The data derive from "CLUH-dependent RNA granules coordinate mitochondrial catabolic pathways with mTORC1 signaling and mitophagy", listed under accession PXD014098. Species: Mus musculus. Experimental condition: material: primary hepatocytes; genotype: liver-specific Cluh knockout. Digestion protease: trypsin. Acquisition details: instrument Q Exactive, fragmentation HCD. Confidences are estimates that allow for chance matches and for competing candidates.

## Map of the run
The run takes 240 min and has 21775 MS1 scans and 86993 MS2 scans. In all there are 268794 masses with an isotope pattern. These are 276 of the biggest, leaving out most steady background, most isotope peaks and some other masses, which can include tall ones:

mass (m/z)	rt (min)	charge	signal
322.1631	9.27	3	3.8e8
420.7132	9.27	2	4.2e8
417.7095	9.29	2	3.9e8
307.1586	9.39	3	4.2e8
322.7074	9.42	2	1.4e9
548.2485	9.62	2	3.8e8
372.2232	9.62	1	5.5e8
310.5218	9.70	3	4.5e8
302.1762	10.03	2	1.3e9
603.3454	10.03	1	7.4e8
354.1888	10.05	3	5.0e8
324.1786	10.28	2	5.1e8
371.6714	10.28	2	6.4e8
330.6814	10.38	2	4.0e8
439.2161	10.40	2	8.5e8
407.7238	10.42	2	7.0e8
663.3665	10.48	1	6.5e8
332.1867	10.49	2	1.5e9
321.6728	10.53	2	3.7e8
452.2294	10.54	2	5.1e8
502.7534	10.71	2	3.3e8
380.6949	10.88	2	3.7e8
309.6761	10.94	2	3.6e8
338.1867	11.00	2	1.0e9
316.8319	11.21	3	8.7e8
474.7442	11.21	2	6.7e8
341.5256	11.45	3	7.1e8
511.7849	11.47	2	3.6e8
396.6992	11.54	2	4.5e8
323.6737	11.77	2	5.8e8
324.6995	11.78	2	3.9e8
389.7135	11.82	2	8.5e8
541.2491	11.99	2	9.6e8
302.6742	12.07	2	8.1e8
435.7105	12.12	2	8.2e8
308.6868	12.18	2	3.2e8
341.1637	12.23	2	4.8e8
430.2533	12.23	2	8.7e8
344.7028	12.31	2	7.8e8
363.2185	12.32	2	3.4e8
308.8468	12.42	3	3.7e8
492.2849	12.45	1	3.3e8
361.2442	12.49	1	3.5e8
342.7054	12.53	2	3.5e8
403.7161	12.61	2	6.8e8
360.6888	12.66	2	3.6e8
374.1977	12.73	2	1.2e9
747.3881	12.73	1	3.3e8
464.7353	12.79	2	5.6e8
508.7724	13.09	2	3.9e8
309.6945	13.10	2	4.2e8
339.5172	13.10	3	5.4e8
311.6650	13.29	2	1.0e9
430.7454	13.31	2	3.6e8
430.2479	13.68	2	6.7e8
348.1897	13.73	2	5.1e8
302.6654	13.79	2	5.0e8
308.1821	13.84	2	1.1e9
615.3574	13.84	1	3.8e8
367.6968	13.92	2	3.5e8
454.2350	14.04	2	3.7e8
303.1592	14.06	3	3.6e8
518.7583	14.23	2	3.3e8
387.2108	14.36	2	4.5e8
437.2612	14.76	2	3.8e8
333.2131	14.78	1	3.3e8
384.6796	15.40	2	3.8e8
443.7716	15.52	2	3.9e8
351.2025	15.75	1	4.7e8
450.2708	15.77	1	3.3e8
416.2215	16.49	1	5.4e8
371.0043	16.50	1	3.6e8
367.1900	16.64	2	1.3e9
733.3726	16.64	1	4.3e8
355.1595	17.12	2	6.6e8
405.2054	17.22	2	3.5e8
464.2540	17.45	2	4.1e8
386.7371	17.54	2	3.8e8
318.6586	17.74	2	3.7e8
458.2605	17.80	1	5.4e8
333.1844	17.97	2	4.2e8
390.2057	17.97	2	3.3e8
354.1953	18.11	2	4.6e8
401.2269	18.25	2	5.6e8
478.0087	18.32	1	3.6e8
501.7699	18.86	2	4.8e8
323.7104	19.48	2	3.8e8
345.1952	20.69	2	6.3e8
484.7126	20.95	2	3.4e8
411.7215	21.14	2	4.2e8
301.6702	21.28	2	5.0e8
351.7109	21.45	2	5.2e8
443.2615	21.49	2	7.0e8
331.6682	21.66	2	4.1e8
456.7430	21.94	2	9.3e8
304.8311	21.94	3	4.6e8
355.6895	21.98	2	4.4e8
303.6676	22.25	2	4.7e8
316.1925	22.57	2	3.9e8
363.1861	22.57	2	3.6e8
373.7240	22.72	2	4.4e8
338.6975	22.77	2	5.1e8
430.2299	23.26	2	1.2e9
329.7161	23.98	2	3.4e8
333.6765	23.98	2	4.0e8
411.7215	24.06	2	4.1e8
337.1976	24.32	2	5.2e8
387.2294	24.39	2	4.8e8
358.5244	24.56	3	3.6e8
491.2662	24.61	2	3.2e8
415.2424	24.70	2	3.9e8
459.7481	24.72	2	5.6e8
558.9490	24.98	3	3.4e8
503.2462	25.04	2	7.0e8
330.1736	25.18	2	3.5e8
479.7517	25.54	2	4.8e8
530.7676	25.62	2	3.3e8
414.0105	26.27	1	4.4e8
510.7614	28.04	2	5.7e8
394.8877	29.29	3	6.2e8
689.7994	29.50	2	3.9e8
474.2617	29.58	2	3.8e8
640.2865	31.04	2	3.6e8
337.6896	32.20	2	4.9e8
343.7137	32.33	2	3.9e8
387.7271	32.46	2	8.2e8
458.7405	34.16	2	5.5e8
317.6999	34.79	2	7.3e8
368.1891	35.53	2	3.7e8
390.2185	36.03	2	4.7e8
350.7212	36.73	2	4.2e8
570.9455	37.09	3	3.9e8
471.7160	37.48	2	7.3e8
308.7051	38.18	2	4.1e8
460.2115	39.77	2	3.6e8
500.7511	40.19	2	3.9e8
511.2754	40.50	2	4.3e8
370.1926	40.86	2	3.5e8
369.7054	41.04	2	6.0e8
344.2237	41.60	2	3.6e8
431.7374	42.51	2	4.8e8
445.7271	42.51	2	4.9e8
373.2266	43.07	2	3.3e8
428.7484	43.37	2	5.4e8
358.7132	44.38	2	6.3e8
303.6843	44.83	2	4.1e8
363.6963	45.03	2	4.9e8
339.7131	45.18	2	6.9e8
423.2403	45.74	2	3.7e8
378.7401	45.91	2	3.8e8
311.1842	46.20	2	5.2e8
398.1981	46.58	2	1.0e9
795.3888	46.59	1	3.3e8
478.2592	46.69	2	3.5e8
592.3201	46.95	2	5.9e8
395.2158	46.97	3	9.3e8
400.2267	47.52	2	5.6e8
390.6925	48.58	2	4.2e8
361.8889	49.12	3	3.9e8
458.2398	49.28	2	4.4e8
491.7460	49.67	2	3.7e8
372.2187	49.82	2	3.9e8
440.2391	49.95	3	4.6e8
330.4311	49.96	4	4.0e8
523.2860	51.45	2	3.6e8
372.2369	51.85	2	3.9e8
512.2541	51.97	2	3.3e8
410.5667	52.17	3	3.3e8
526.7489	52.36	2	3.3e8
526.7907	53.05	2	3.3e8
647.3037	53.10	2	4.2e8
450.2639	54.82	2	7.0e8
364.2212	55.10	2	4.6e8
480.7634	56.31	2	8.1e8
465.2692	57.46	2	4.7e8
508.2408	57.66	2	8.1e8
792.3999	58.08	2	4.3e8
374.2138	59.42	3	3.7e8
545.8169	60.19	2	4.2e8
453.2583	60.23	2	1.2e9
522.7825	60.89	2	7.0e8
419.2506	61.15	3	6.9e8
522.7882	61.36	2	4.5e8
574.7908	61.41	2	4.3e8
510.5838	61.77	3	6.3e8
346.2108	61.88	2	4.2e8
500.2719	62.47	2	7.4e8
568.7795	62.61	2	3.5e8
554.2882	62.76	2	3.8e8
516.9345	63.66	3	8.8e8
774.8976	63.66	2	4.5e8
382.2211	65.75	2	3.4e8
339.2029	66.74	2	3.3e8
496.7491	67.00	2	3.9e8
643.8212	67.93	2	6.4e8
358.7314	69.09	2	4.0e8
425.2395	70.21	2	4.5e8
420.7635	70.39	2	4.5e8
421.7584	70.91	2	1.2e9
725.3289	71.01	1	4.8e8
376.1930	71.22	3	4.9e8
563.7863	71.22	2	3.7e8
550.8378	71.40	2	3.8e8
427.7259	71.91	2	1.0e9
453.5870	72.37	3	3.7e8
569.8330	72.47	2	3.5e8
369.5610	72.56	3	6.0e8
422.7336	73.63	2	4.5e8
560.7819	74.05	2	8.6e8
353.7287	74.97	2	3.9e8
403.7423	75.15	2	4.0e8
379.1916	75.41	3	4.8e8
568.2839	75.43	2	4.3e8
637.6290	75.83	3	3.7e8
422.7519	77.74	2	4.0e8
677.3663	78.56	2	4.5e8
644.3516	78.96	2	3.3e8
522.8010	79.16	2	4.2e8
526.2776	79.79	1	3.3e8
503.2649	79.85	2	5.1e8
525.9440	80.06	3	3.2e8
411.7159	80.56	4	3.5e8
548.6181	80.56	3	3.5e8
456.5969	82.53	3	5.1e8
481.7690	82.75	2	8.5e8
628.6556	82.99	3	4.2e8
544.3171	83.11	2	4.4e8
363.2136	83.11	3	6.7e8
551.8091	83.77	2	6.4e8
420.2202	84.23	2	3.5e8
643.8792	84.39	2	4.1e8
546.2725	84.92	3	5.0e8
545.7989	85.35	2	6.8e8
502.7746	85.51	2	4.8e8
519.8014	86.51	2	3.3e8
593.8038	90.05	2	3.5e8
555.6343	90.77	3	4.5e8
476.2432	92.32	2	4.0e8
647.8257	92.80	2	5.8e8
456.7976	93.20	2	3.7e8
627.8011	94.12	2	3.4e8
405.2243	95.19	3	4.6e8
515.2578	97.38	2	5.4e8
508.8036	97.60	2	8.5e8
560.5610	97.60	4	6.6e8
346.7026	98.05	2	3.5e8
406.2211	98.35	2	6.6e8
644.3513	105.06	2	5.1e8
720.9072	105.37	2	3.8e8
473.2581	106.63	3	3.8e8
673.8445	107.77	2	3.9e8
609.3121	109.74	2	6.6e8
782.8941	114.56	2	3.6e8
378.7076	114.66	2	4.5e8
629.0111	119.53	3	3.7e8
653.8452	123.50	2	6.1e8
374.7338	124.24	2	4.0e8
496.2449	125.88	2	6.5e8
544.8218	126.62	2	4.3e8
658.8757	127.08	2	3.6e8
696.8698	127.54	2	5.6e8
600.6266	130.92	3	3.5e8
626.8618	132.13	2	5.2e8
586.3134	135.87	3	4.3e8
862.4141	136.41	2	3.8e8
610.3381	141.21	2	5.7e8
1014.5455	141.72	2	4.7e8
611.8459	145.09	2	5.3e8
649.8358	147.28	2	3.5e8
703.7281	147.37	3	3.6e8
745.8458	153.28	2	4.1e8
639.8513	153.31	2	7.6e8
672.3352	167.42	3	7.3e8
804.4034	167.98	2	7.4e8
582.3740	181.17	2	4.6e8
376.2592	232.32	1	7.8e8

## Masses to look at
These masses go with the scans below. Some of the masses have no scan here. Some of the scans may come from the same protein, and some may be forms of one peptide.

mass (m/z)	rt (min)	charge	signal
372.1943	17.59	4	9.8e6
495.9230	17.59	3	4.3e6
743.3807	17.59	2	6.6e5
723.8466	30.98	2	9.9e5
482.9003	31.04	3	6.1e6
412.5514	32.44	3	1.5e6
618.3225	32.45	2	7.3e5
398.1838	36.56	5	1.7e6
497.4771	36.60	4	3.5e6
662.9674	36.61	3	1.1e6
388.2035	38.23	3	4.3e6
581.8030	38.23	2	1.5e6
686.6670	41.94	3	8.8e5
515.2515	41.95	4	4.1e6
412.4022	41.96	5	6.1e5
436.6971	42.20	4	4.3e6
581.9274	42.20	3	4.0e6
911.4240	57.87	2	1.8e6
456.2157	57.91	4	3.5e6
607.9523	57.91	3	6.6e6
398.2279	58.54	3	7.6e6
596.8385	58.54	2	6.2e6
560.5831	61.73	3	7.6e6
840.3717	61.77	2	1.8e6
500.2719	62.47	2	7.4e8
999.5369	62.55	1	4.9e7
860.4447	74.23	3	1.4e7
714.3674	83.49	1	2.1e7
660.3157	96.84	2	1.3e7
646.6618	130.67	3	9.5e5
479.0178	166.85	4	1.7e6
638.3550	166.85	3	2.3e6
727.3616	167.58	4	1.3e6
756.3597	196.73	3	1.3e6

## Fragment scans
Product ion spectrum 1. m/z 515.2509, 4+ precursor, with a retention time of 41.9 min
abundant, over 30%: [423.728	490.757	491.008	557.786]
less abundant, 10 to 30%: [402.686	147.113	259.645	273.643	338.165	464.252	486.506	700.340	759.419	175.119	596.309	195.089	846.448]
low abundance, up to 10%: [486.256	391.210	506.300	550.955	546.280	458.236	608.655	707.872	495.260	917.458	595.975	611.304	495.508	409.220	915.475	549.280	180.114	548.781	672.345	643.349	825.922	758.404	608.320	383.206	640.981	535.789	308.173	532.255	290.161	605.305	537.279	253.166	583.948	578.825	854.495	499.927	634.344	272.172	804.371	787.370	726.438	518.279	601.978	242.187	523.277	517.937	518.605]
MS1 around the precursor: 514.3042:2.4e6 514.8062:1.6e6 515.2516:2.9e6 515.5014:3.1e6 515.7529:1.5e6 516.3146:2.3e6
Best candidate: HGLTHEELKS(+79.97)PREPGYK
Chance of being right: 99%
Next best: n/a
Protein: Thyroid hormone receptor-associated protein 3 (Thrap3, Q569Z6)
Assigned peaks: 147.113 -> y1; 464.252 -> y4; 846.448 -> y7; 423.728 -> y7++; 640.981 -> y16+++; 195.089 -> b2; 308.173 -> b3; 409.220 -> b4; 546.280 -> b5; 273.643 -> b5++; 338.165 -> b6++; 804.371 -> b7; 402.686 -> b7++; 917.458 -> b8; 523.277 -> b9++; 532.255 -> b13+++; 915.475 -> y8-H3PO4; 458.236 -> y8-H3PO4++; 578.825 -> y10-H3PO4++; 643.349 -> y11-H3PO4++; 707.872 -> y12-H3PO4++; 290.161 -> b3-H2O; 391.210 -> b4-H2O; 557.786 -> b10-H3PO4++; 825.922 -> b15-H3PO4++; 490.757 -> prec-H3PO4++++; 242.187 -> internal LK; 383.206 -> internal PRE; 537.279 -> internal PREPG; 700.340 -> internal PREPGY; 491.008 -> prec-H3PO4++++ iso1

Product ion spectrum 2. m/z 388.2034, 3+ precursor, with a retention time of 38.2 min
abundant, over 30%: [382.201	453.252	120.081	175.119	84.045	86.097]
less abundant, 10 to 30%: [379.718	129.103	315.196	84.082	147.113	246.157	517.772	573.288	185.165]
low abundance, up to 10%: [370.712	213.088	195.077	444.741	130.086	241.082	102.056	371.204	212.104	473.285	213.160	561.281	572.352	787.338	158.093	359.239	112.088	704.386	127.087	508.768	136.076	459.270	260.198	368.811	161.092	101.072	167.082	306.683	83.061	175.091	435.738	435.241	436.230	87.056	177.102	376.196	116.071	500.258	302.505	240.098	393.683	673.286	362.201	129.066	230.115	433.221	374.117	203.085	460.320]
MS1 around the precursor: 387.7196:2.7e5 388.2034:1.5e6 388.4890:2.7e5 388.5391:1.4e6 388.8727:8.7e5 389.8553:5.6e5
Best candidate: QEFERNLAR
Chance of being right: 99%
Next best: n/a
Protein: Nucleolar transcription factor 1 (Ubtf, P25976)
Assigned peaks: 175.119 -> y1; 246.157 -> y2; 359.239 -> y3; 473.285 -> y4; 315.196 -> y5++; 379.718 -> y6++; 453.252 -> y7++; 302.505 -> y7+++; 517.772 -> y8++; 158.093 -> y1-NH3; 306.683 -> y5-NH3++; 370.712 -> y6-H2O++; 371.204 -> y6-NH3++; 444.741 -> y7-NH3++; 508.768 -> y8-H2O++; 240.098 -> b2-H2O; 241.082 -> b2-NH3; 787.338 -> b6-NH3; 393.683 -> b6-H2O++; 101.072 -> a1; 230.115 -> a2; 382.201 -> prec-H2O+++; 433.221 -> internal FER; 84.045 -> imm(E-H2O); 86.097 -> imm(L/I); 87.056 -> imm(N); 102.056 -> imm(E); 112.088 -> imm(R-NH3); 120.081 -> imm(F)

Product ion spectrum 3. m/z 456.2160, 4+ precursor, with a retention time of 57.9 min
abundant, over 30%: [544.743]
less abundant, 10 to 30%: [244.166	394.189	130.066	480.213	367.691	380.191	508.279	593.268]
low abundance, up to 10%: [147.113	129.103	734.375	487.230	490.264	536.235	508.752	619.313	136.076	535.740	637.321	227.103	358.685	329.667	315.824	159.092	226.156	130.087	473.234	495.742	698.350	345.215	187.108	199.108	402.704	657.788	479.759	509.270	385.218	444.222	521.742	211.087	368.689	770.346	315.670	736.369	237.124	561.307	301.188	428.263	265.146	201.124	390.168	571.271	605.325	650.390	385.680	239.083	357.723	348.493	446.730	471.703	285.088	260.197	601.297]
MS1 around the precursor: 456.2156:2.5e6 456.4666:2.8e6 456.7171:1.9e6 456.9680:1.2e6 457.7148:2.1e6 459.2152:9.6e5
Best candidate: RSREEEWDPEYTPK
Chance of being right: 99%
Next best: n/a
Protein: Thyroid hormone receptor-associated protein 3 (Thrap3, Q569Z6)
Assigned peaks: 147.113 -> y1; 244.166 -> y2; 345.215 -> y3; 508.279 -> y4; 637.321 -> y5; 734.375 -> y6; 367.691 -> y6++; 265.146 -> b4++; 329.667 -> b5++; 394.189 -> b6++; 487.230 -> b7++; 544.743 -> b8++; 593.268 -> b9++; 657.788 -> b10++; 129.103 -> y1-H2O; 130.087 -> y1-NH3; 226.156 -> y2-H2O; 490.264 -> y4-H2O; 619.313 -> y5-H2O; 358.685 -> y6-H2O++; 770.346 -> b6-NH3; 385.680 -> b6-NH3++; 535.740 -> b8-H2O++; 536.235 -> b8-NH3++; 199.108 -> internal TP; 227.103 -> internal PE; 390.168 -> internal PEY; 136.076 -> imm(Y); 159.092 -> imm(W)

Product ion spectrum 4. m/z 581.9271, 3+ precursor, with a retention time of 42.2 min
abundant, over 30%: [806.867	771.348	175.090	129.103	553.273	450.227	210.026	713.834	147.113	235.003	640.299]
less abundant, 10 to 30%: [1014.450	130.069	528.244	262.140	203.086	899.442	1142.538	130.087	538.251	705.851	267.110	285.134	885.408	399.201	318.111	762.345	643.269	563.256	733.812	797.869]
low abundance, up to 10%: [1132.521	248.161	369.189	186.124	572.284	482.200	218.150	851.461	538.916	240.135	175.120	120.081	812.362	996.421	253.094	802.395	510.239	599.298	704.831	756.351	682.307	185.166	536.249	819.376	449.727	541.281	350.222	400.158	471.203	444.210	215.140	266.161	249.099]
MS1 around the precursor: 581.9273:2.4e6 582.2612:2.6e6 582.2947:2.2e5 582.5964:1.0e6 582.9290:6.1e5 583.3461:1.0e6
Best candidate: MADFHKEELDEHDK
Chance of being right: 99%
Next best: n/a
Protein: Thyroid hormone receptor-associated protein 3 (Thrap3, Q569Z6)
Assigned peaks: 147.113 -> y1; 262.140 -> y2; 399.201 -> y3; 528.244 -> y4; 643.269 -> y5; 756.351 -> y6; 885.408 -> y7; 1014.450 -> y8; 1142.538 -> y9; 640.299 -> y10++; 713.834 -> y11++; 771.348 -> y12++; 806.867 -> y13++; 538.251 -> y13+++; 203.086 -> b2; 318.111 -> b3; 129.103 -> y1-H2O; 130.087 -> y1-NH3; 510.239 -> y4-H2O; 996.421 -> y8-H2O; 563.256 -> y9-NH3++; 704.831 -> y11-H2O++; 762.345 -> y12-H2O++; 797.869 -> y13-H2O++; 175.090 -> a2; 249.099 -> internal EH-H2O; 253.094 -> internal HD; 266.161 -> internal HK; 267.110 -> internal EH; 285.134 -> internal FH; 471.203 -> internal ADFH; 120.081 -> imm(F)

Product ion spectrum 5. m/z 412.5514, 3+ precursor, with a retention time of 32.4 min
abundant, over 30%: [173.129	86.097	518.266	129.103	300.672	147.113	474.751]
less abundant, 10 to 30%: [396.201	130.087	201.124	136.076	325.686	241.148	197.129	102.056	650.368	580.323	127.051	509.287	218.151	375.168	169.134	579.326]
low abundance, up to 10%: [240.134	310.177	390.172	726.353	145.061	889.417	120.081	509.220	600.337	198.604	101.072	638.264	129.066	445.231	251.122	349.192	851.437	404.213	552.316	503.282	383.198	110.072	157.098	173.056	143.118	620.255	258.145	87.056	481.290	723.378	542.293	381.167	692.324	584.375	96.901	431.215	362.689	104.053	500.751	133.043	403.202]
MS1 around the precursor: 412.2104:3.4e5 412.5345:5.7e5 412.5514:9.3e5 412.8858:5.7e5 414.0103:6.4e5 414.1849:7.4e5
Best candidate: SLSPQDRAAYK
Chance of being right: 99%
Next best: n/a
Protein: Nucleolar transcription factor 1 (Ubtf, P25976)
Assigned peaks: 147.113 -> y1; 310.177 -> y2; 723.378 -> y6; 851.437 -> y7; 474.751 -> y8++; 518.266 -> y9++; 201.124 -> b2; 129.103 -> y1-H2O; 130.087 -> y1-NH3; 173.129 -> a2; 86.097 -> imm(L/I); 101.072 -> imm(Q); 136.076 -> imm(Y)

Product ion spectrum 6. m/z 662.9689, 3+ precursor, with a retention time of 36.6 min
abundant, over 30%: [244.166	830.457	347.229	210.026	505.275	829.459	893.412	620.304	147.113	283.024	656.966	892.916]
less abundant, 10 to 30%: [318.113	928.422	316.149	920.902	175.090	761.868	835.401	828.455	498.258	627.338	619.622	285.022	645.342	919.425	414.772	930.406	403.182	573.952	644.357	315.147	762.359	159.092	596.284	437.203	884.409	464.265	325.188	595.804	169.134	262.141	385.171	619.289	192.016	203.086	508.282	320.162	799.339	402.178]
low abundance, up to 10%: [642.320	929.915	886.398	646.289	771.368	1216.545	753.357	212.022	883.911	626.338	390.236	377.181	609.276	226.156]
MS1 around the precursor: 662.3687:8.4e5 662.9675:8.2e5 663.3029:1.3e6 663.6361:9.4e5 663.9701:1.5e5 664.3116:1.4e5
Compared with scan 4, this peptide measures about 243.13 Da heavier. Recurring here: that scan's b2, b3, y1 and y2. Moved by the same mass, divided by the ion's charge: scan 4's y3 to 642.320 (y5 here), y4 to 771.368 (y6 here), y5 to 886.398 (y7 here), y10++ to 761.868 (y12++ here), y11++ to 835.401 (y13++ here).
Best candidate: MADFHKEELDEHDKDK
Chance of being right: 99%
Next best: n/a
Protein: Thyroid hormone receptor-associated protein 3 (Thrap3, Q569Z6)
Assigned peaks: 147.113 -> y1; 262.141 -> y2; 390.236 -> y3; 505.275 -> y4; 642.320 -> y5; 771.368 -> y6; 886.398 -> y7; 761.868 -> y12++; 835.401 -> y13++; 892.916 -> y14++; 928.422 -> y15++; 619.289 -> y15+++; 203.086 -> b2; 318.113 -> b3; 1216.545 -> b10; 799.339 -> b13++; 920.902 -> b15++; 753.357 -> y6-H2O; 377.181 -> y6-H2O++; 883.911 -> y14-H2O++; 884.409 -> y14-NH3++; 919.425 -> y15-H2O++; 175.090 -> a2; 656.966 -> prec-H2O+++; 619.622 -> y15+++ iso1; 893.412 -> y14++ iso1

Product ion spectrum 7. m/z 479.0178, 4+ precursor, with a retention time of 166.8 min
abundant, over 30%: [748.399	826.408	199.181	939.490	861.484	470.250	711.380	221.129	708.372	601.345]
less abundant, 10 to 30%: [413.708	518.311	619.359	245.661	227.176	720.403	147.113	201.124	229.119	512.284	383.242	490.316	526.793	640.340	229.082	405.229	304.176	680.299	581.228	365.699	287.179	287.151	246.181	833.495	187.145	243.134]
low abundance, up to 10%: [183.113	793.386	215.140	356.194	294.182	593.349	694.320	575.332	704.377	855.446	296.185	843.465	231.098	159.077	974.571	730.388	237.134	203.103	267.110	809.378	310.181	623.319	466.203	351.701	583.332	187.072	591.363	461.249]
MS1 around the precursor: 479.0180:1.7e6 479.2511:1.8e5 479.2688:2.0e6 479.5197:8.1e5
Best candidate: FRTLTELILDAQEHVK
Chance of being right: 99%
Next best: n/a
Protein: Nucleolar transcription factor 1 (Ubtf, P25976)
Assigned peaks: 147.113 -> y1; 246.181 -> y2; 383.242 -> y3; 512.284 -> y4; 640.340 -> y5; 711.380 -> y6; 356.194 -> y6++; 826.408 -> y7; 413.708 -> y7++; 939.490 -> y8; 470.250 -> y8++; 526.793 -> y9++; 583.332 -> y10++; 304.176 -> b2; 405.229 -> b3; 518.311 -> b4; 619.359 -> b5; 310.181 -> b5++; 748.399 -> b6; 861.484 -> b7; 974.571 -> b8; 623.319 -> y5-NH3; 809.378 -> y7-NH3; 461.249 -> y8-H2O++; 287.151 -> b2-NH3; 601.345 -> b5-H2O; 730.388 -> b6-H2O; 365.699 -> b6-H2O++; 843.465 -> b7-H2O; 490.316 -> a4; 591.363 -> a5; 720.403 -> a6; 833.495 -> a7; 159.077 -> internal DA-CO; 187.072 -> internal DA; 187.145 -> internal TL-CO; 199.181 -> internal LI-CO; 201.124 -> internal LD-CO; 203.103 -> internal TE-CO; 215.140 -> internal TL; 227.176 -> internal LI; 229.119 -> internal LD; 231.098 -> internal TE; 237.134 -> internal HV; 243.134 -> internal EL; 267.110 -> internal EH; 466.203 -> internal AQEH

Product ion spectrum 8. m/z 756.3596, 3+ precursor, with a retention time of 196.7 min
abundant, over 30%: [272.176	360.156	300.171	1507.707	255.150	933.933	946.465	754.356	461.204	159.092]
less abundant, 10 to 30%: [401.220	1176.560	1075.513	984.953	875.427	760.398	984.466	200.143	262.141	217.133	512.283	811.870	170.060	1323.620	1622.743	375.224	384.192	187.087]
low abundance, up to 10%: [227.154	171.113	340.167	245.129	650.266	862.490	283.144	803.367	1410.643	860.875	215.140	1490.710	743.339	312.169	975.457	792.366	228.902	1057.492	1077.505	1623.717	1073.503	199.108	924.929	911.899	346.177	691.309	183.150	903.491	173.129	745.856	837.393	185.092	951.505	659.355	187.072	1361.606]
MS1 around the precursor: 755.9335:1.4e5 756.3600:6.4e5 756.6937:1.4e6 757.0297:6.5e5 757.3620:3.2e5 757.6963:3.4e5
Best candidate: WLTPFDPSFTEADTFHLDK
Chance of being right: 99%
Next best: n/a
Protein: Protein Z-dependent protease inhibitor (Serpina10, Q8R121)
Assigned peaks: 262.141 -> y2; 375.224 -> y3; 512.283 -> y4; 659.355 -> y5; 760.398 -> y6; 875.427 -> y7; 946.465 -> y8; 1075.513 -> y9; 1176.560 -> y10; 1323.620 -> y11; 1410.643 -> y12; 1507.707 -> y13; 754.356 -> y13++; 1622.743 -> y14; 811.870 -> y14++; 933.933 -> y16++; 984.466 -> y17++; 300.171 -> b2; 401.220 -> b3; 1057.492 -> y9-H2O; 803.367 -> y14-NH3++; 924.929 -> y16-H2O++; 975.457 -> y17-H2O++; 1073.503 -> b9-H2O; 272.176 -> a2; 171.113 -> internal TP-CO; 185.092 -> internal PS; 187.072 -> internal AD; 199.108 -> internal TP; 215.140 -> internal LT; 217.133 -> internal PF-CO; 245.129 -> internal PF; 346.177 -> internal TPF; 360.156 -> internal PFD; 461.204 -> internal TPFD; 691.309 -> internal PFDPSF; 159.092 -> imm(W)

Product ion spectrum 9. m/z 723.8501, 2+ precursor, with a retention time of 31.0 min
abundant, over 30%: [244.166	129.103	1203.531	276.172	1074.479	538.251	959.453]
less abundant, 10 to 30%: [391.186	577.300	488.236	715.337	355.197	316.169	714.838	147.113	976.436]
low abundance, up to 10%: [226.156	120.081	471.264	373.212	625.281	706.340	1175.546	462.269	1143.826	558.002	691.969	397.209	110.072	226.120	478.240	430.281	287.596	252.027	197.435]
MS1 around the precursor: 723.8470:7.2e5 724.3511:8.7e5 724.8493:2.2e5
Best candidate: GRKEPEFDDEPK
Chance of being right: 90%
Next best: n/a
Protein: Thyroid hormone receptor-associated protein 3 (Thrap3, Q569Z6)
Assigned peaks: 147.113 -> y1; 244.166 -> y2; 373.212 -> y3; 488.236 -> y4; 976.436 -> y8; 471.264 -> b4; 959.453 -> b8; 1074.479 -> b9; 1203.531 -> b10; 129.103 -> y1-H2O; 226.156 -> y2-H2O; 355.197 -> y3-H2O; 714.838 -> prec-H2O++; 715.337 -> prec-NH3++; 120.081 -> imm(F)

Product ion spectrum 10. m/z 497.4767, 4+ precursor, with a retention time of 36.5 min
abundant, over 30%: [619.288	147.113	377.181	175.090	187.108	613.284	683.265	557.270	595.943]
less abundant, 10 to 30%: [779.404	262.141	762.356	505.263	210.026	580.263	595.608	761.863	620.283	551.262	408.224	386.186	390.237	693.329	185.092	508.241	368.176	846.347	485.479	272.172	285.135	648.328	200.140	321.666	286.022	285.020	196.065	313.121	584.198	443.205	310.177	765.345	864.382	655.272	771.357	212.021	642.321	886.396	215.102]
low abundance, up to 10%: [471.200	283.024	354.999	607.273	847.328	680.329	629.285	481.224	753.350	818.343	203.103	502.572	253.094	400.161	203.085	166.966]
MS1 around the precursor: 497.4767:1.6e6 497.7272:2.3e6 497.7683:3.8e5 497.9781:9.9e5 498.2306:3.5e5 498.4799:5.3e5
The same neutral mass as scan 6, in a different charge state and at about the same time. The peaks in common include scan 6's y2, y3, y4, y5, y6, y7, y12++ and y15+++.
Best candidate: MADFHKEELDEHDKDK
Chance of being right: 99%
Next best: n/a
Protein: Thyroid hormone receptor-associated protein 3 (Thrap3, Q569Z6)
Assigned peaks: 147.113 -> y1; 262.141 -> y2; 390.237 -> y3; 505.263 -> y4; 642.321 -> y5; 321.666 -> y5++; 771.357 -> y6; 386.186 -> y6++; 886.396 -> y7; 629.285 -> y10++; 693.329 -> y11++; 761.863 -> y12++; 508.241 -> y12+++; 557.270 -> y13+++; 595.608 -> y14+++; 619.288 -> y15+++; 203.085 -> b2; 551.262 -> b9++; 187.108 -> y3-NH3++; 753.350 -> y6-H2O; 377.181 -> y6-H2O++; 620.283 -> y10-H2O++; 175.090 -> a2; 253.094 -> internal HD; 285.135 -> internal FH; 400.161 -> internal DFH; 471.200 -> internal ADFH; 595.943 -> y14+++ iso1

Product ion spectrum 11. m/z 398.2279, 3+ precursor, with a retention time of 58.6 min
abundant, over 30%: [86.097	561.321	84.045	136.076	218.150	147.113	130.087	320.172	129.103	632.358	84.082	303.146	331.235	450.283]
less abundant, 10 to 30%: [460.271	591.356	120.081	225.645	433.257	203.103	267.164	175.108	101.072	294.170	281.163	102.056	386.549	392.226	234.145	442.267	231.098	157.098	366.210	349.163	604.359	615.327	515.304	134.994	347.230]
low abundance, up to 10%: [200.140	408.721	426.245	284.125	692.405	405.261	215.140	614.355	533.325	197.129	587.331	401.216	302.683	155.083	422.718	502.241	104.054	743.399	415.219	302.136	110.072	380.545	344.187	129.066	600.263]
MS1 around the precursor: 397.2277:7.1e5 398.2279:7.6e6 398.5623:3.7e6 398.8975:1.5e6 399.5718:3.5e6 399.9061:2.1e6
Best candidate: YRIQATEIAK
Chance of being right: 99%
Next best: n/a
Protein: DnaJ homolog subfamily C member 25 (Dnajc25, A2ALW5)
Assigned peaks: 147.113 -> y1; 218.150 -> y2; 331.235 -> y3; 460.271 -> y4; 515.304 -> y9++; 320.172 -> b2; 433.257 -> b3; 561.321 -> b4; 281.163 -> b4++; 632.358 -> b5; 129.103 -> y1-H2O; 130.087 -> y1-NH3; 200.140 -> y2-H2O; 442.267 -> y4-H2O; 614.355 -> y6-H2O; 743.399 -> y7-NH3; 303.146 -> b2-NH3; 615.327 -> b5-NH3; 422.718 -> b7-H2O++; 405.261 -> a3; 533.325 -> a4; 604.359 -> a5; 392.226 -> prec-H2O+++; 203.103 -> internal TE-CO; 231.098 -> internal TE; 284.125 -> internal ATE-H2O; 302.136 -> internal ATE; 415.219 -> internal ATEI; 84.045 -> imm(E-H2O); 84.082 -> imm(K-NH3); 86.097 -> imm(L/I); 101.072 -> imm(Q); 102.056 -> imm(E); 136.076 -> imm(Y)

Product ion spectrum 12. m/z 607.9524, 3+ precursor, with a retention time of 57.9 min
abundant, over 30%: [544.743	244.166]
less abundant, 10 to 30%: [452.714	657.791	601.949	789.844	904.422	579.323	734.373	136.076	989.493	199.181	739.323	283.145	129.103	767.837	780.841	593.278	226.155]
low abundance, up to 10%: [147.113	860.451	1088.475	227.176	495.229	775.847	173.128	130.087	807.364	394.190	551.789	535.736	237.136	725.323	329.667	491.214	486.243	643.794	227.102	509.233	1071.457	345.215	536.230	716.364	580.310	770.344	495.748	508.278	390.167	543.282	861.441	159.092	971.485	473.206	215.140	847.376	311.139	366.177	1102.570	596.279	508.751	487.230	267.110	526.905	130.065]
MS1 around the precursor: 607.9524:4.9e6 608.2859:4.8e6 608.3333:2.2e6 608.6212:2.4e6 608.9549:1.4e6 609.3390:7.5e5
The same neutral mass as scan 3, at another charge and at about the same time. Recurring here: scan 3's b7++, b8++, b10++, y1, y2, y3, y4 and y6.
Best candidate: RSREEEWDPEYTPK
Chance of being right: 99%
Next best: n/a
Protein: Thyroid hormone receptor-associated protein 3 (Thrap3, Q569Z6)
Assigned peaks: 147.113 -> y1; 244.166 -> y2; 345.215 -> y3; 508.278 -> y4; 734.373 -> y6; 526.905 -> y12+++; 329.667 -> b5++; 394.190 -> b6++; 487.230 -> b7++; 1088.475 -> b8; 544.743 -> b8++; 657.791 -> b10++; 739.323 -> b11++; 789.844 -> b12++; 129.103 -> y1-H2O; 130.087 -> y1-NH3; 226.155 -> y2-H2O; 716.364 -> y6-H2O; 770.344 -> b6-NH3; 1071.457 -> b8-NH3; 535.736 -> b8-H2O++; 536.230 -> b8-NH3++; 780.841 -> b12-H2O++; 601.949 -> prec-H2O+++; 227.102 -> internal PE; 390.167 -> internal PEY; 491.214 -> internal PEYT; 136.076 -> imm(Y); 159.092 -> imm(W)

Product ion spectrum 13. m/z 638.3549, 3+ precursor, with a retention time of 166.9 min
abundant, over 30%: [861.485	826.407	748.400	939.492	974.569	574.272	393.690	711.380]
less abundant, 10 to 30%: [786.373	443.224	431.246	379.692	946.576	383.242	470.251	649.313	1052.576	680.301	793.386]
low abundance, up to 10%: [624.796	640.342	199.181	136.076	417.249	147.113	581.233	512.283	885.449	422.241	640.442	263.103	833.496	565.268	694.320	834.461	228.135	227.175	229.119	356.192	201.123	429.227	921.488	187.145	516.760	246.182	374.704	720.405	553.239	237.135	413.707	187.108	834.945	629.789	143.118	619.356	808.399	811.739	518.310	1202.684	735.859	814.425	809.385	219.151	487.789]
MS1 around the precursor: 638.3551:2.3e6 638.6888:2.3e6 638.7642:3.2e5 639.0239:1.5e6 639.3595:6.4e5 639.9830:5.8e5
The same neutral mass as scan 7, at another charge and at about the same time. Recurring here: scan 7's y4, y5, y6, y6++, y7, y7++, y8 and y8++.
Best candidate: FRTLTELILDAQEHVK
Chance of being right: 99%
Next best: n/a
Protein: Nucleolar transcription factor 1 (Ubtf, P25976)
Assigned peaks: 147.113 -> y1; 246.182 -> y2; 383.242 -> y3; 512.283 -> y4; 640.342 -> y5; 711.380 -> y6; 356.192 -> y6++; 826.407 -> y7; 413.707 -> y7++; 939.492 -> y8; 470.251 -> y8++; 1052.576 -> y9; 518.310 -> b4; 619.356 -> b5; 748.400 -> b6; 374.704 -> b6++; 861.485 -> b7; 431.246 -> b7++; 974.569 -> b8; 487.789 -> b8++; 1202.684 -> b10; 808.399 -> y7-H2O; 809.385 -> y7-NH3; 921.488 -> y8-H2O; 422.241 -> b7-H2O++; 720.405 -> a6; 946.576 -> a8; 199.181 -> internal LI-CO; 201.123 -> internal LD-CO; 227.175 -> internal LI; 229.119 -> internal LD; 237.135 -> internal HV

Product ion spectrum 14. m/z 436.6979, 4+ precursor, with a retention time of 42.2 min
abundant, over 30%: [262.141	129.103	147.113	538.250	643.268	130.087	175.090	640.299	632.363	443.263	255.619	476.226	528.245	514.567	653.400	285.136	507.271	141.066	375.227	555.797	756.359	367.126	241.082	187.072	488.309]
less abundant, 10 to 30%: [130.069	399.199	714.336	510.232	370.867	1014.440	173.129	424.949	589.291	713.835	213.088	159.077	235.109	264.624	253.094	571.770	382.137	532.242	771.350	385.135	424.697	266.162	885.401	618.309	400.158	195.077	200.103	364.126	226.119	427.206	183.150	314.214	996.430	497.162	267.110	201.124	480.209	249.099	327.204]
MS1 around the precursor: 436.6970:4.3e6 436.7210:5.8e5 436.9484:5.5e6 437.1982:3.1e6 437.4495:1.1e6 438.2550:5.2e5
Same neutral mass as scan 4, at another charge and at about the same time. The peaks in common include that scan's y5, y6, y7, y8, y10++, y11++, y12++ and y13+++.
Best candidate: MADFHKEELDEHDK
Chance of being right: 99%
Next best: n/a
Protein: Thyroid hormone receptor-associated protein 3 (Thrap3, Q569Z6)
Assigned peaks: 147.113 -> y1; 262.141 -> y2; 399.199 -> y3; 200.103 -> y3++; 528.245 -> y4; 264.624 -> y4++; 643.268 -> y5; 756.359 -> y6; 885.401 -> y7; 1014.440 -> y8; 571.770 -> y9++; 640.299 -> y10++; 427.206 -> y10+++; 713.835 -> y11++; 476.226 -> y11+++; 771.350 -> y12++; 514.567 -> y12+++; 538.250 -> y13+++; 129.103 -> y1-H2O; 130.087 -> y1-NH3; 510.232 -> y4-H2O; 255.619 -> y4-H2O++; 996.430 -> y8-H2O; 175.090 -> a2; 159.077 -> internal AD-CO; 187.072 -> internal AD; 249.099 -> internal EH-H2O; 253.094 -> internal HD; 266.162 -> internal HK; 267.110 -> internal EH; 285.136 -> internal FH; 364.126 -> internal DEH-H2O; 382.137 -> internal DEH; 497.162 -> internal DEHD; 714.336 -> y11++ iso1

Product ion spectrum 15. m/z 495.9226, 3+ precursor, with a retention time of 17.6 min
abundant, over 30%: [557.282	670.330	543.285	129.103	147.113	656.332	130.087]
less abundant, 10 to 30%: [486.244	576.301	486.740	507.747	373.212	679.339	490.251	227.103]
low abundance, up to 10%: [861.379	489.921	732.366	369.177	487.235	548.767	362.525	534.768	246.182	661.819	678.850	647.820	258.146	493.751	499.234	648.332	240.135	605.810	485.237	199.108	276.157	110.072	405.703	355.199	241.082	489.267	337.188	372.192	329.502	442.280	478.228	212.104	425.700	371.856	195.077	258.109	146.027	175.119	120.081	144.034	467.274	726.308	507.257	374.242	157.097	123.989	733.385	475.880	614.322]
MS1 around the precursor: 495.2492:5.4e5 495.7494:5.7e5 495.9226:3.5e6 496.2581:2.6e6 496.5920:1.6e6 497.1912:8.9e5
Best candidate: RSESGHRGFVPEK
Chance of being right: 90%
Next best: n/a
Protein: Thyroid hormone receptor-associated protein 3 (Thrap3, Q569Z6)
Assigned peaks: 147.113 -> y1; 276.157 -> y2; 373.212 -> y3; 405.703 -> b7++; 507.747 -> b9++; 557.282 -> b10++; 605.810 -> b11++; 670.330 -> b12++; 129.103 -> y1-H2O; 130.087 -> y1-NH3; 258.146 -> y2-H2O; 355.199 -> y3-H2O; 656.332 -> y12-H2O++; 425.700 -> b8-NH3++; 548.767 -> b10-NH3++; 661.819 -> b12-NH3++; 489.921 -> prec-H2O+++; 490.251 -> prec-NH3+++; 199.108 -> internal PE-CO; 227.103 -> internal PE; 110.072 -> imm(H); 120.081 -> imm(F)

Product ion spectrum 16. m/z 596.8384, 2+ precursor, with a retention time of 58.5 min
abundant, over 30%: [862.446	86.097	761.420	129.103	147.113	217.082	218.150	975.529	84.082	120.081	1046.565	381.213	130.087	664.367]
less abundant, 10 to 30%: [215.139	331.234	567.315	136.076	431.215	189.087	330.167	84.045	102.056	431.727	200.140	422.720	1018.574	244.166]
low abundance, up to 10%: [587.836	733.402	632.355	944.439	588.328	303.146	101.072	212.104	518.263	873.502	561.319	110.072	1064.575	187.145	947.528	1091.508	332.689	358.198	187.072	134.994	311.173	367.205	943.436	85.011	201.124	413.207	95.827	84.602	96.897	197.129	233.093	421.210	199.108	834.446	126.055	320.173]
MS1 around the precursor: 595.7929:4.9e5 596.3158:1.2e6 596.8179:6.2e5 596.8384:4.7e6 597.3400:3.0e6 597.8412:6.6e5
Same neutral mass as scan 11, in a different charge state and at about the same time. Shared peaks include scan 11's b2, b4, b5, y1, y2 and y3.
Best candidate: YRIQATEIAK
Chance of being right: 99%
Next best: n/a
Protein: DnaJ homolog subfamily C member 25 (Dnajc25, A2ALW5)
Assigned peaks: 147.113 -> y1; 218.150 -> y2; 331.234 -> y3; 873.502 -> y8; 320.173 -> b2; 561.319 -> b4; 632.355 -> b5; 733.402 -> b6; 367.205 -> b6++; 862.446 -> b7; 431.727 -> b7++; 975.529 -> b8; 1046.565 -> b9; 129.103 -> y1-H2O; 130.087 -> y1-NH3; 200.140 -> y2-H2O; 201.124 -> y2-NH3; 303.146 -> b2-NH3; 358.198 -> b6-H2O++; 422.720 -> b7-H2O++; 834.446 -> a7; 947.528 -> a8; 1018.574 -> a9; 587.836 -> prec-H2O++; 588.328 -> prec-NH3++; 84.045 -> imm(E-H2O); 84.082 -> imm(K-NH3); 86.097 -> imm(L/I); 101.072 -> imm(Q); 102.056 -> imm(E); 136.076 -> imm(Y)

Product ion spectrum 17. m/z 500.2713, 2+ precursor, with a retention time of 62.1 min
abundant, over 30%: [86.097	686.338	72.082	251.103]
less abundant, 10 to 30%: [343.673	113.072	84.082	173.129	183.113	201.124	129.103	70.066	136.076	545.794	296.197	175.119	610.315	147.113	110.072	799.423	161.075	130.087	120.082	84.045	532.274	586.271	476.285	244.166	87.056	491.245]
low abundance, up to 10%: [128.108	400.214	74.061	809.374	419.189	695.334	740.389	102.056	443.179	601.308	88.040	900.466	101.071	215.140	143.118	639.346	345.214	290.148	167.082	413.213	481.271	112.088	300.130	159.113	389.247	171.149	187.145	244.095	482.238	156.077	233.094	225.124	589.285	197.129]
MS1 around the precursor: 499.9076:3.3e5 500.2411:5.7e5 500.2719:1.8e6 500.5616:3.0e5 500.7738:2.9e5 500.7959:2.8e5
Best candidate: VTLPEDTPK
Chance of being right: 99%
Next best: n/a
Protein: Bombesin receptor-activated protein C6orf89 homolog (Q99KU6)
Assigned peaks: 147.113 -> y1; 244.166 -> y2; 345.214 -> y3; 589.285 -> y5; 686.338 -> y6; 343.673 -> y6++; 799.423 -> y7; 400.214 -> y7++; 900.466 -> y8; 201.124 -> b2; 129.103 -> y1-H2O; 130.087 -> y1-NH3; 183.113 -> b2-H2O; 296.197 -> b3-H2O; 173.129 -> a2; 187.145 -> internal TL-CO; 197.129 -> internal TL-H2O; 215.140 -> internal TL; 443.179 -> internal PEDT; 70.066 -> imm(P); 72.082 -> imm(V); 74.061 -> imm(T); 84.045 -> imm(E-H2O); 84.082 -> imm(K-NH3); 86.097 -> imm(L/I); 88.040 -> imm(D); 102.056 -> imm(E)

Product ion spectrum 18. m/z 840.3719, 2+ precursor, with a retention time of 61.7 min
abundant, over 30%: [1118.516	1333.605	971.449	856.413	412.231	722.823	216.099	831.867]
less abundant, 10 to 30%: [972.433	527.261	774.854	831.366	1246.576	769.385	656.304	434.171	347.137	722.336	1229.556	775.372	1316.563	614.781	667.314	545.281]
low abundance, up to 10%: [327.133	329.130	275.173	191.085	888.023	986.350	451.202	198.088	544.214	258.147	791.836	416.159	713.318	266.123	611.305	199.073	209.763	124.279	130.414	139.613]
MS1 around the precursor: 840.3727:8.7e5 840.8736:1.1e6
Best candidate: MSQSQFDSLEDHQK
Chance of being right: 99%
Next best: n/a
Protein: DnaJ homolog subfamily C member 25 (Dnajc25, A2ALW5)
Assigned peaks: 275.173 -> y2; 412.231 -> y3; 527.261 -> y4; 656.304 -> y5; 769.385 -> y6; 856.413 -> y7; 971.449 -> y8; 1118.516 -> y9; 1246.576 -> y10; 1333.605 -> y11; 667.314 -> y11++; 774.854 -> y13++; 347.137 -> b3; 434.171 -> b4; 258.147 -> y2-NH3; 1229.556 -> y10-NH3; 614.781 -> y10-H2O++; 722.336 -> y12-H2O++; 722.823 -> y12-NH3++; 329.130 -> b3-H2O; 416.159 -> b4-H2O; 544.214 -> b5-H2O; 191.085 -> a2; 831.366 -> prec-H2O++; 831.867 -> prec-NH3++; 198.088 -> internal SQ-H2O; 216.099 -> internal SQ

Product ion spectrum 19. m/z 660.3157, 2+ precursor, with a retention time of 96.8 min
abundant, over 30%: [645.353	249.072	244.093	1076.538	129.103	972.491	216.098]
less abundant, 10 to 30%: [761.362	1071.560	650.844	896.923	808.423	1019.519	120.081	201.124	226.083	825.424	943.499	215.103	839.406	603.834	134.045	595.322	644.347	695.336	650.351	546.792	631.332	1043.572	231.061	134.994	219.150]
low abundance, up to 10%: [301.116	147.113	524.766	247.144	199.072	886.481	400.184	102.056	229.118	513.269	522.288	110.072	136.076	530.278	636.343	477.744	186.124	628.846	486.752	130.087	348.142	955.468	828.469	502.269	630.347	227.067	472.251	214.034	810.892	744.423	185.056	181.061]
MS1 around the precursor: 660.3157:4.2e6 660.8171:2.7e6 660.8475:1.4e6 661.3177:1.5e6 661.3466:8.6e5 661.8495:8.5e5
Best candidate: NEGPGRLTFVDD
Chance of being right: 99%
Next best: n/a
Protein: DnaJ homolog subfamily C member 25 (Dnajc25, A2ALW5)
Assigned peaks: 134.045 -> y1; 249.072 -> y2; 348.142 -> y3; 1019.519 -> y9; 1076.538 -> y10; 244.093 -> b2; 301.116 -> b3; 825.424 -> b8; 972.491 -> b9; 486.752 -> b9++; 1071.560 -> b10; 231.061 -> y2-H2O; 226.083 -> b2-H2O; 227.067 -> b2-NH3; 955.468 -> b9-NH3; 477.744 -> b9-H2O++; 216.098 -> a2; 1043.572 -> a10; 102.056 -> imm(E); 120.081 -> imm(F)
Likely also present: DIGNIISDAM(+15.99)KK, charge 2, m/z 660.85; its peaks: 147.113 -> y1; 229.118 -> b2; 400.184 -> b4; 513.269 -> b5; 695.336 -> y6; 808.423 -> y7

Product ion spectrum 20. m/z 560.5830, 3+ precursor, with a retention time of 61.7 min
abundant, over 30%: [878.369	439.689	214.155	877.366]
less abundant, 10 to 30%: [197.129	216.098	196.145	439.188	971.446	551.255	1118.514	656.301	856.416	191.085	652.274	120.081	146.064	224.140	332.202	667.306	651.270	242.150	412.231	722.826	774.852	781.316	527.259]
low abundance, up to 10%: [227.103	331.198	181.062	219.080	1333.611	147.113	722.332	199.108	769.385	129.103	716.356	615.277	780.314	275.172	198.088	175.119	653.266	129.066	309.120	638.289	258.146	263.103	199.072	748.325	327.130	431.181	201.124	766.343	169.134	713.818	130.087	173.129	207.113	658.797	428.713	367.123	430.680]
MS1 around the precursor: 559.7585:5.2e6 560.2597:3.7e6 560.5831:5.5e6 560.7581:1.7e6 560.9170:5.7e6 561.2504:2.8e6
The same neutral mass as scan 18, in a different charge state and at about the same time. Shared peaks include that scan's y5, y6, y7, y8, y9, y11, y11++ and y13++.
Best candidate: MSQSQFDSLEDHQK
Chance of being right: 99%
Next best: n/a
Protein: DnaJ homolog subfamily C member 25 (Dnajc25, A2ALW5)
Assigned peaks: 147.113 -> y1; 275.172 -> y2; 412.231 -> y3; 527.259 -> y4; 656.301 -> y5; 769.385 -> y6; 856.416 -> y7; 428.713 -> y7++; 971.446 -> y8; 1118.514 -> y9; 1333.611 -> y11; 667.306 -> y11++; 774.852 -> y13++; 219.080 -> b2; 129.103 -> y1-H2O; 130.087 -> y1-NH3; 258.146 -> y2-NH3; 638.289 -> y5-H2O; 615.277 -> y10-NH3++; 658.797 -> y11-NH3++; 722.332 -> y12-H2O++; 722.826 -> y12-NH3++; 766.343 -> y13-NH3++; 191.085 -> a2; 120.081 -> imm(F)

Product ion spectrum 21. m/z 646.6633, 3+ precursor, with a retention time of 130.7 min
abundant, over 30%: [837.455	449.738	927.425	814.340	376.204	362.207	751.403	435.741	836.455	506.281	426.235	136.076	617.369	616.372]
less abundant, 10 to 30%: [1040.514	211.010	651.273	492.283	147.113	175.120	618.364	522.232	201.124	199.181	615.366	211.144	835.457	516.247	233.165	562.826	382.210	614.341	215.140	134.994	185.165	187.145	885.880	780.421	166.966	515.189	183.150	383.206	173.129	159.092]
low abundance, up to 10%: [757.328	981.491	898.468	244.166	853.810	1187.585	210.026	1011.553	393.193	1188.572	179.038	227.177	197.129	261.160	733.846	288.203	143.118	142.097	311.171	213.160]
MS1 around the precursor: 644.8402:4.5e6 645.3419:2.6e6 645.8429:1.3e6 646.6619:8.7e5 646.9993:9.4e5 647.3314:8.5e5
Best candidate: VNRPFHFIIYEEMSR
Chance of being right: 99%
Next best: n/a
Protein: Protein Z-dependent protease inhibitor (Serpina10, Q8R121)
Assigned peaks: 175.120 -> y1; 393.193 -> y3; 522.232 -> y4; 651.273 -> y5; 814.340 -> y6; 927.425 -> y7; 1040.514 -> y8; 1187.585 -> y9; 614.341 -> b5; 751.403 -> b6; 376.204 -> b6++; 898.468 -> b7; 449.738 -> b7++; 1011.553 -> b8; 506.281 -> b8++; 562.826 -> b9++; 199.181 -> internal II-CO; 227.177 -> internal II; 233.165 -> internal FI-CO; 261.160 -> internal FI; 136.076 -> imm(Y)

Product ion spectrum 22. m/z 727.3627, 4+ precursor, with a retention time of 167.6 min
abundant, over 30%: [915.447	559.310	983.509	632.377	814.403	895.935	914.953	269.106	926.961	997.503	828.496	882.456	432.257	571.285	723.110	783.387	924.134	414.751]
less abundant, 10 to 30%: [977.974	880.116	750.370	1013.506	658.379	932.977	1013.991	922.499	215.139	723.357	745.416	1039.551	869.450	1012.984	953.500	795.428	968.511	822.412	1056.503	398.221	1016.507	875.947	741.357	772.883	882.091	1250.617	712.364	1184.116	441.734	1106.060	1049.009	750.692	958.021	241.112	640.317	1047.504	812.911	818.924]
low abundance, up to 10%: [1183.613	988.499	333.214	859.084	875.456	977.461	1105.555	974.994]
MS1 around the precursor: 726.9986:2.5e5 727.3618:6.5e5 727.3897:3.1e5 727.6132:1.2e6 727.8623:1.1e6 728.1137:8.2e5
Best candidate: HMNSAGVLAALRNYEYYASHVPESVK
Chance of being right: 99%
Next best: n/a
Protein: 3'(2'),5'-bisphosphate nucleotidase 1 (Bpnt1, Q9Z0S1)
Assigned peaks: 333.214 -> y3; 559.310 -> y5; 658.379 -> y6; 795.428 -> y7; 398.221 -> y7++; 882.456 -> y8; 441.734 -> y8++; 953.500 -> y9; 640.317 -> y11++; 977.974 -> y16++; 1013.506 -> y17++; 1049.009 -> y18++; 1105.555 -> y19++; 1183.613 -> y21++; 880.116 -> y24+++; 269.106 -> b2; 814.403 -> b15++; 895.935 -> b16++; 977.461 -> b17++; 1012.984 -> b18++; 1056.503 -> b19++; 750.370 -> b20+++; 783.387 -> b21+++; 741.357 -> b14-NH3++; 1047.504 -> b19-H2O++; 241.112 -> a2; 723.110 -> prec-NH3++++; 723.357 -> prec-NH3++++ iso1; 1106.060 -> y19++ iso1; 1184.116 -> y21++ iso1

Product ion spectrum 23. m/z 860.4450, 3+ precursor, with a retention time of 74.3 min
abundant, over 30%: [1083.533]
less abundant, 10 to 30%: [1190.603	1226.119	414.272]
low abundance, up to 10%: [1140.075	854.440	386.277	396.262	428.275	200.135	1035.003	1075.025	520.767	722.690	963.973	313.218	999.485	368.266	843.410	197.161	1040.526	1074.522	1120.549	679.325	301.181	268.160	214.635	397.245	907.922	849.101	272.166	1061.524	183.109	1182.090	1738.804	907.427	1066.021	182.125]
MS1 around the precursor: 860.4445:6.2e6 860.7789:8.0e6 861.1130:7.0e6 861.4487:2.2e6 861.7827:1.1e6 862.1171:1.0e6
Best candidate: no peptide assigned

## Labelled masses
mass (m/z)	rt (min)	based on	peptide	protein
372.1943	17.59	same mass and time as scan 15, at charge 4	RSESGHRGFVPEK	Thrap3
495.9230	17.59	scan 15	RSESGHRGFVPEK	Thrap3
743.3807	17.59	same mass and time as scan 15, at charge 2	RSESGHRGFVPEK	Thrap3
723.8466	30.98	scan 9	GRKEPEFDDEPK	Thrap3
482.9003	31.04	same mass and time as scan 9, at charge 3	GRKEPEFDDEPK	Thrap3
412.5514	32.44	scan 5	SLSPQDRAAYK	Ubtf
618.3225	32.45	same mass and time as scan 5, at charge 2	SLSPQDRAAYK	Ubtf
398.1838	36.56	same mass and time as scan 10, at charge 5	MADFHKEELDEHDKDK	Thrap3
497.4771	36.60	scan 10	MADFHKEELDEHDKDK	Thrap3
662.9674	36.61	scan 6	MADFHKEELDEHDKDK	Thrap3
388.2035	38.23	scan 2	QEFERNLAR	Ubtf
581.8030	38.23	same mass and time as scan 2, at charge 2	QEFERNLAR	Ubtf
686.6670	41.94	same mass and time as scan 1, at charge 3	HGLTHEELKS(+79.97)PREPGYK	Thrap3
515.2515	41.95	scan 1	HGLTHEELKS(+79.97)PREPGYK	Thrap3
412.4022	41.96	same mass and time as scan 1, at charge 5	HGLTHEELKS(+79.97)PREPGYK	Thrap3
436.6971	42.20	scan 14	MADFHKEELDEHDK	Thrap3
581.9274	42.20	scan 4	MADFHKEELDEHDK	Thrap3
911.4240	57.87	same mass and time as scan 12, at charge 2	RSREEEWDPEYTPK	Thrap3
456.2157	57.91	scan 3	RSREEEWDPEYTPK	Thrap3
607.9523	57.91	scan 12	RSREEEWDPEYTPK	Thrap3
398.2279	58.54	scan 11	YRIQATEIAK	Dnajc25
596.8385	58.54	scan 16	YRIQATEIAK	Dnajc25
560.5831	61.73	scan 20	MSQSQFDSLEDHQK	Dnajc25
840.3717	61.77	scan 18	MSQSQFDSLEDHQK	Dnajc25
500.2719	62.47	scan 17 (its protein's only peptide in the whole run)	VTLPEDTPK	Bombesin receptor-activated protein C6orf89 homolog (Q99KU6) (rests on one peptide)
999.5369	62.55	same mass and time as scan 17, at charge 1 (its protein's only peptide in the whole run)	VTLPEDTPK	Bombesin receptor-activated protein C6orf89 homolog (Q99KU6) (rests on one peptide)
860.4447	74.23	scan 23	not assigned	-
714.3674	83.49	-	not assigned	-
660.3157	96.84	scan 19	NEGPGRLTFVDD	Dnajc25
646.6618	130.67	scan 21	VNRPFHFIIYEEMSR	Serpina10
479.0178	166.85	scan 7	FRTLTELILDAQEHVK	Ubtf
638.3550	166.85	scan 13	FRTLTELILDAQEHVK	Ubtf
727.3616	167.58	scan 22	HMNSAGVLAALRNYEYYASHVPESVK	Bpnt1
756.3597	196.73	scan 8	WLTPFDPSFTEADTFHLDK	Serpina10

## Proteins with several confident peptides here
- Scans 1, 3, 4, 6, 9, 10, 12, 14 and 15: 6 peptides of Thyroid hormone receptor-associated protein 3 (Thrap3, Q569Z6). These scans cover residues 419-434, 437-448, 504-516, 686-702 and 859-872 of its 951 residues.
- Scans 2, 5, 7 and 13: 3 peptides of Nucleolar transcription factor 1 (Ubtf, P25976). These scans cover residues 82-97, 170-178 and 636-646 of its 765 residues.
- Scans 8 and 21: 2 peptides of Protein Z-dependent protease inhibitor (Serpina10, Q8R121). These scans cover residues 246-264 and 420-434 of its 448 residues.
- Scans 11, 16, 18, 19 and 20: 3 peptides of DnaJ homolog subfamily C member 25 (Dnajc25, A2ALW5). These scans cover residues 181-190, 289-302 and 346-357 of its 357 residues.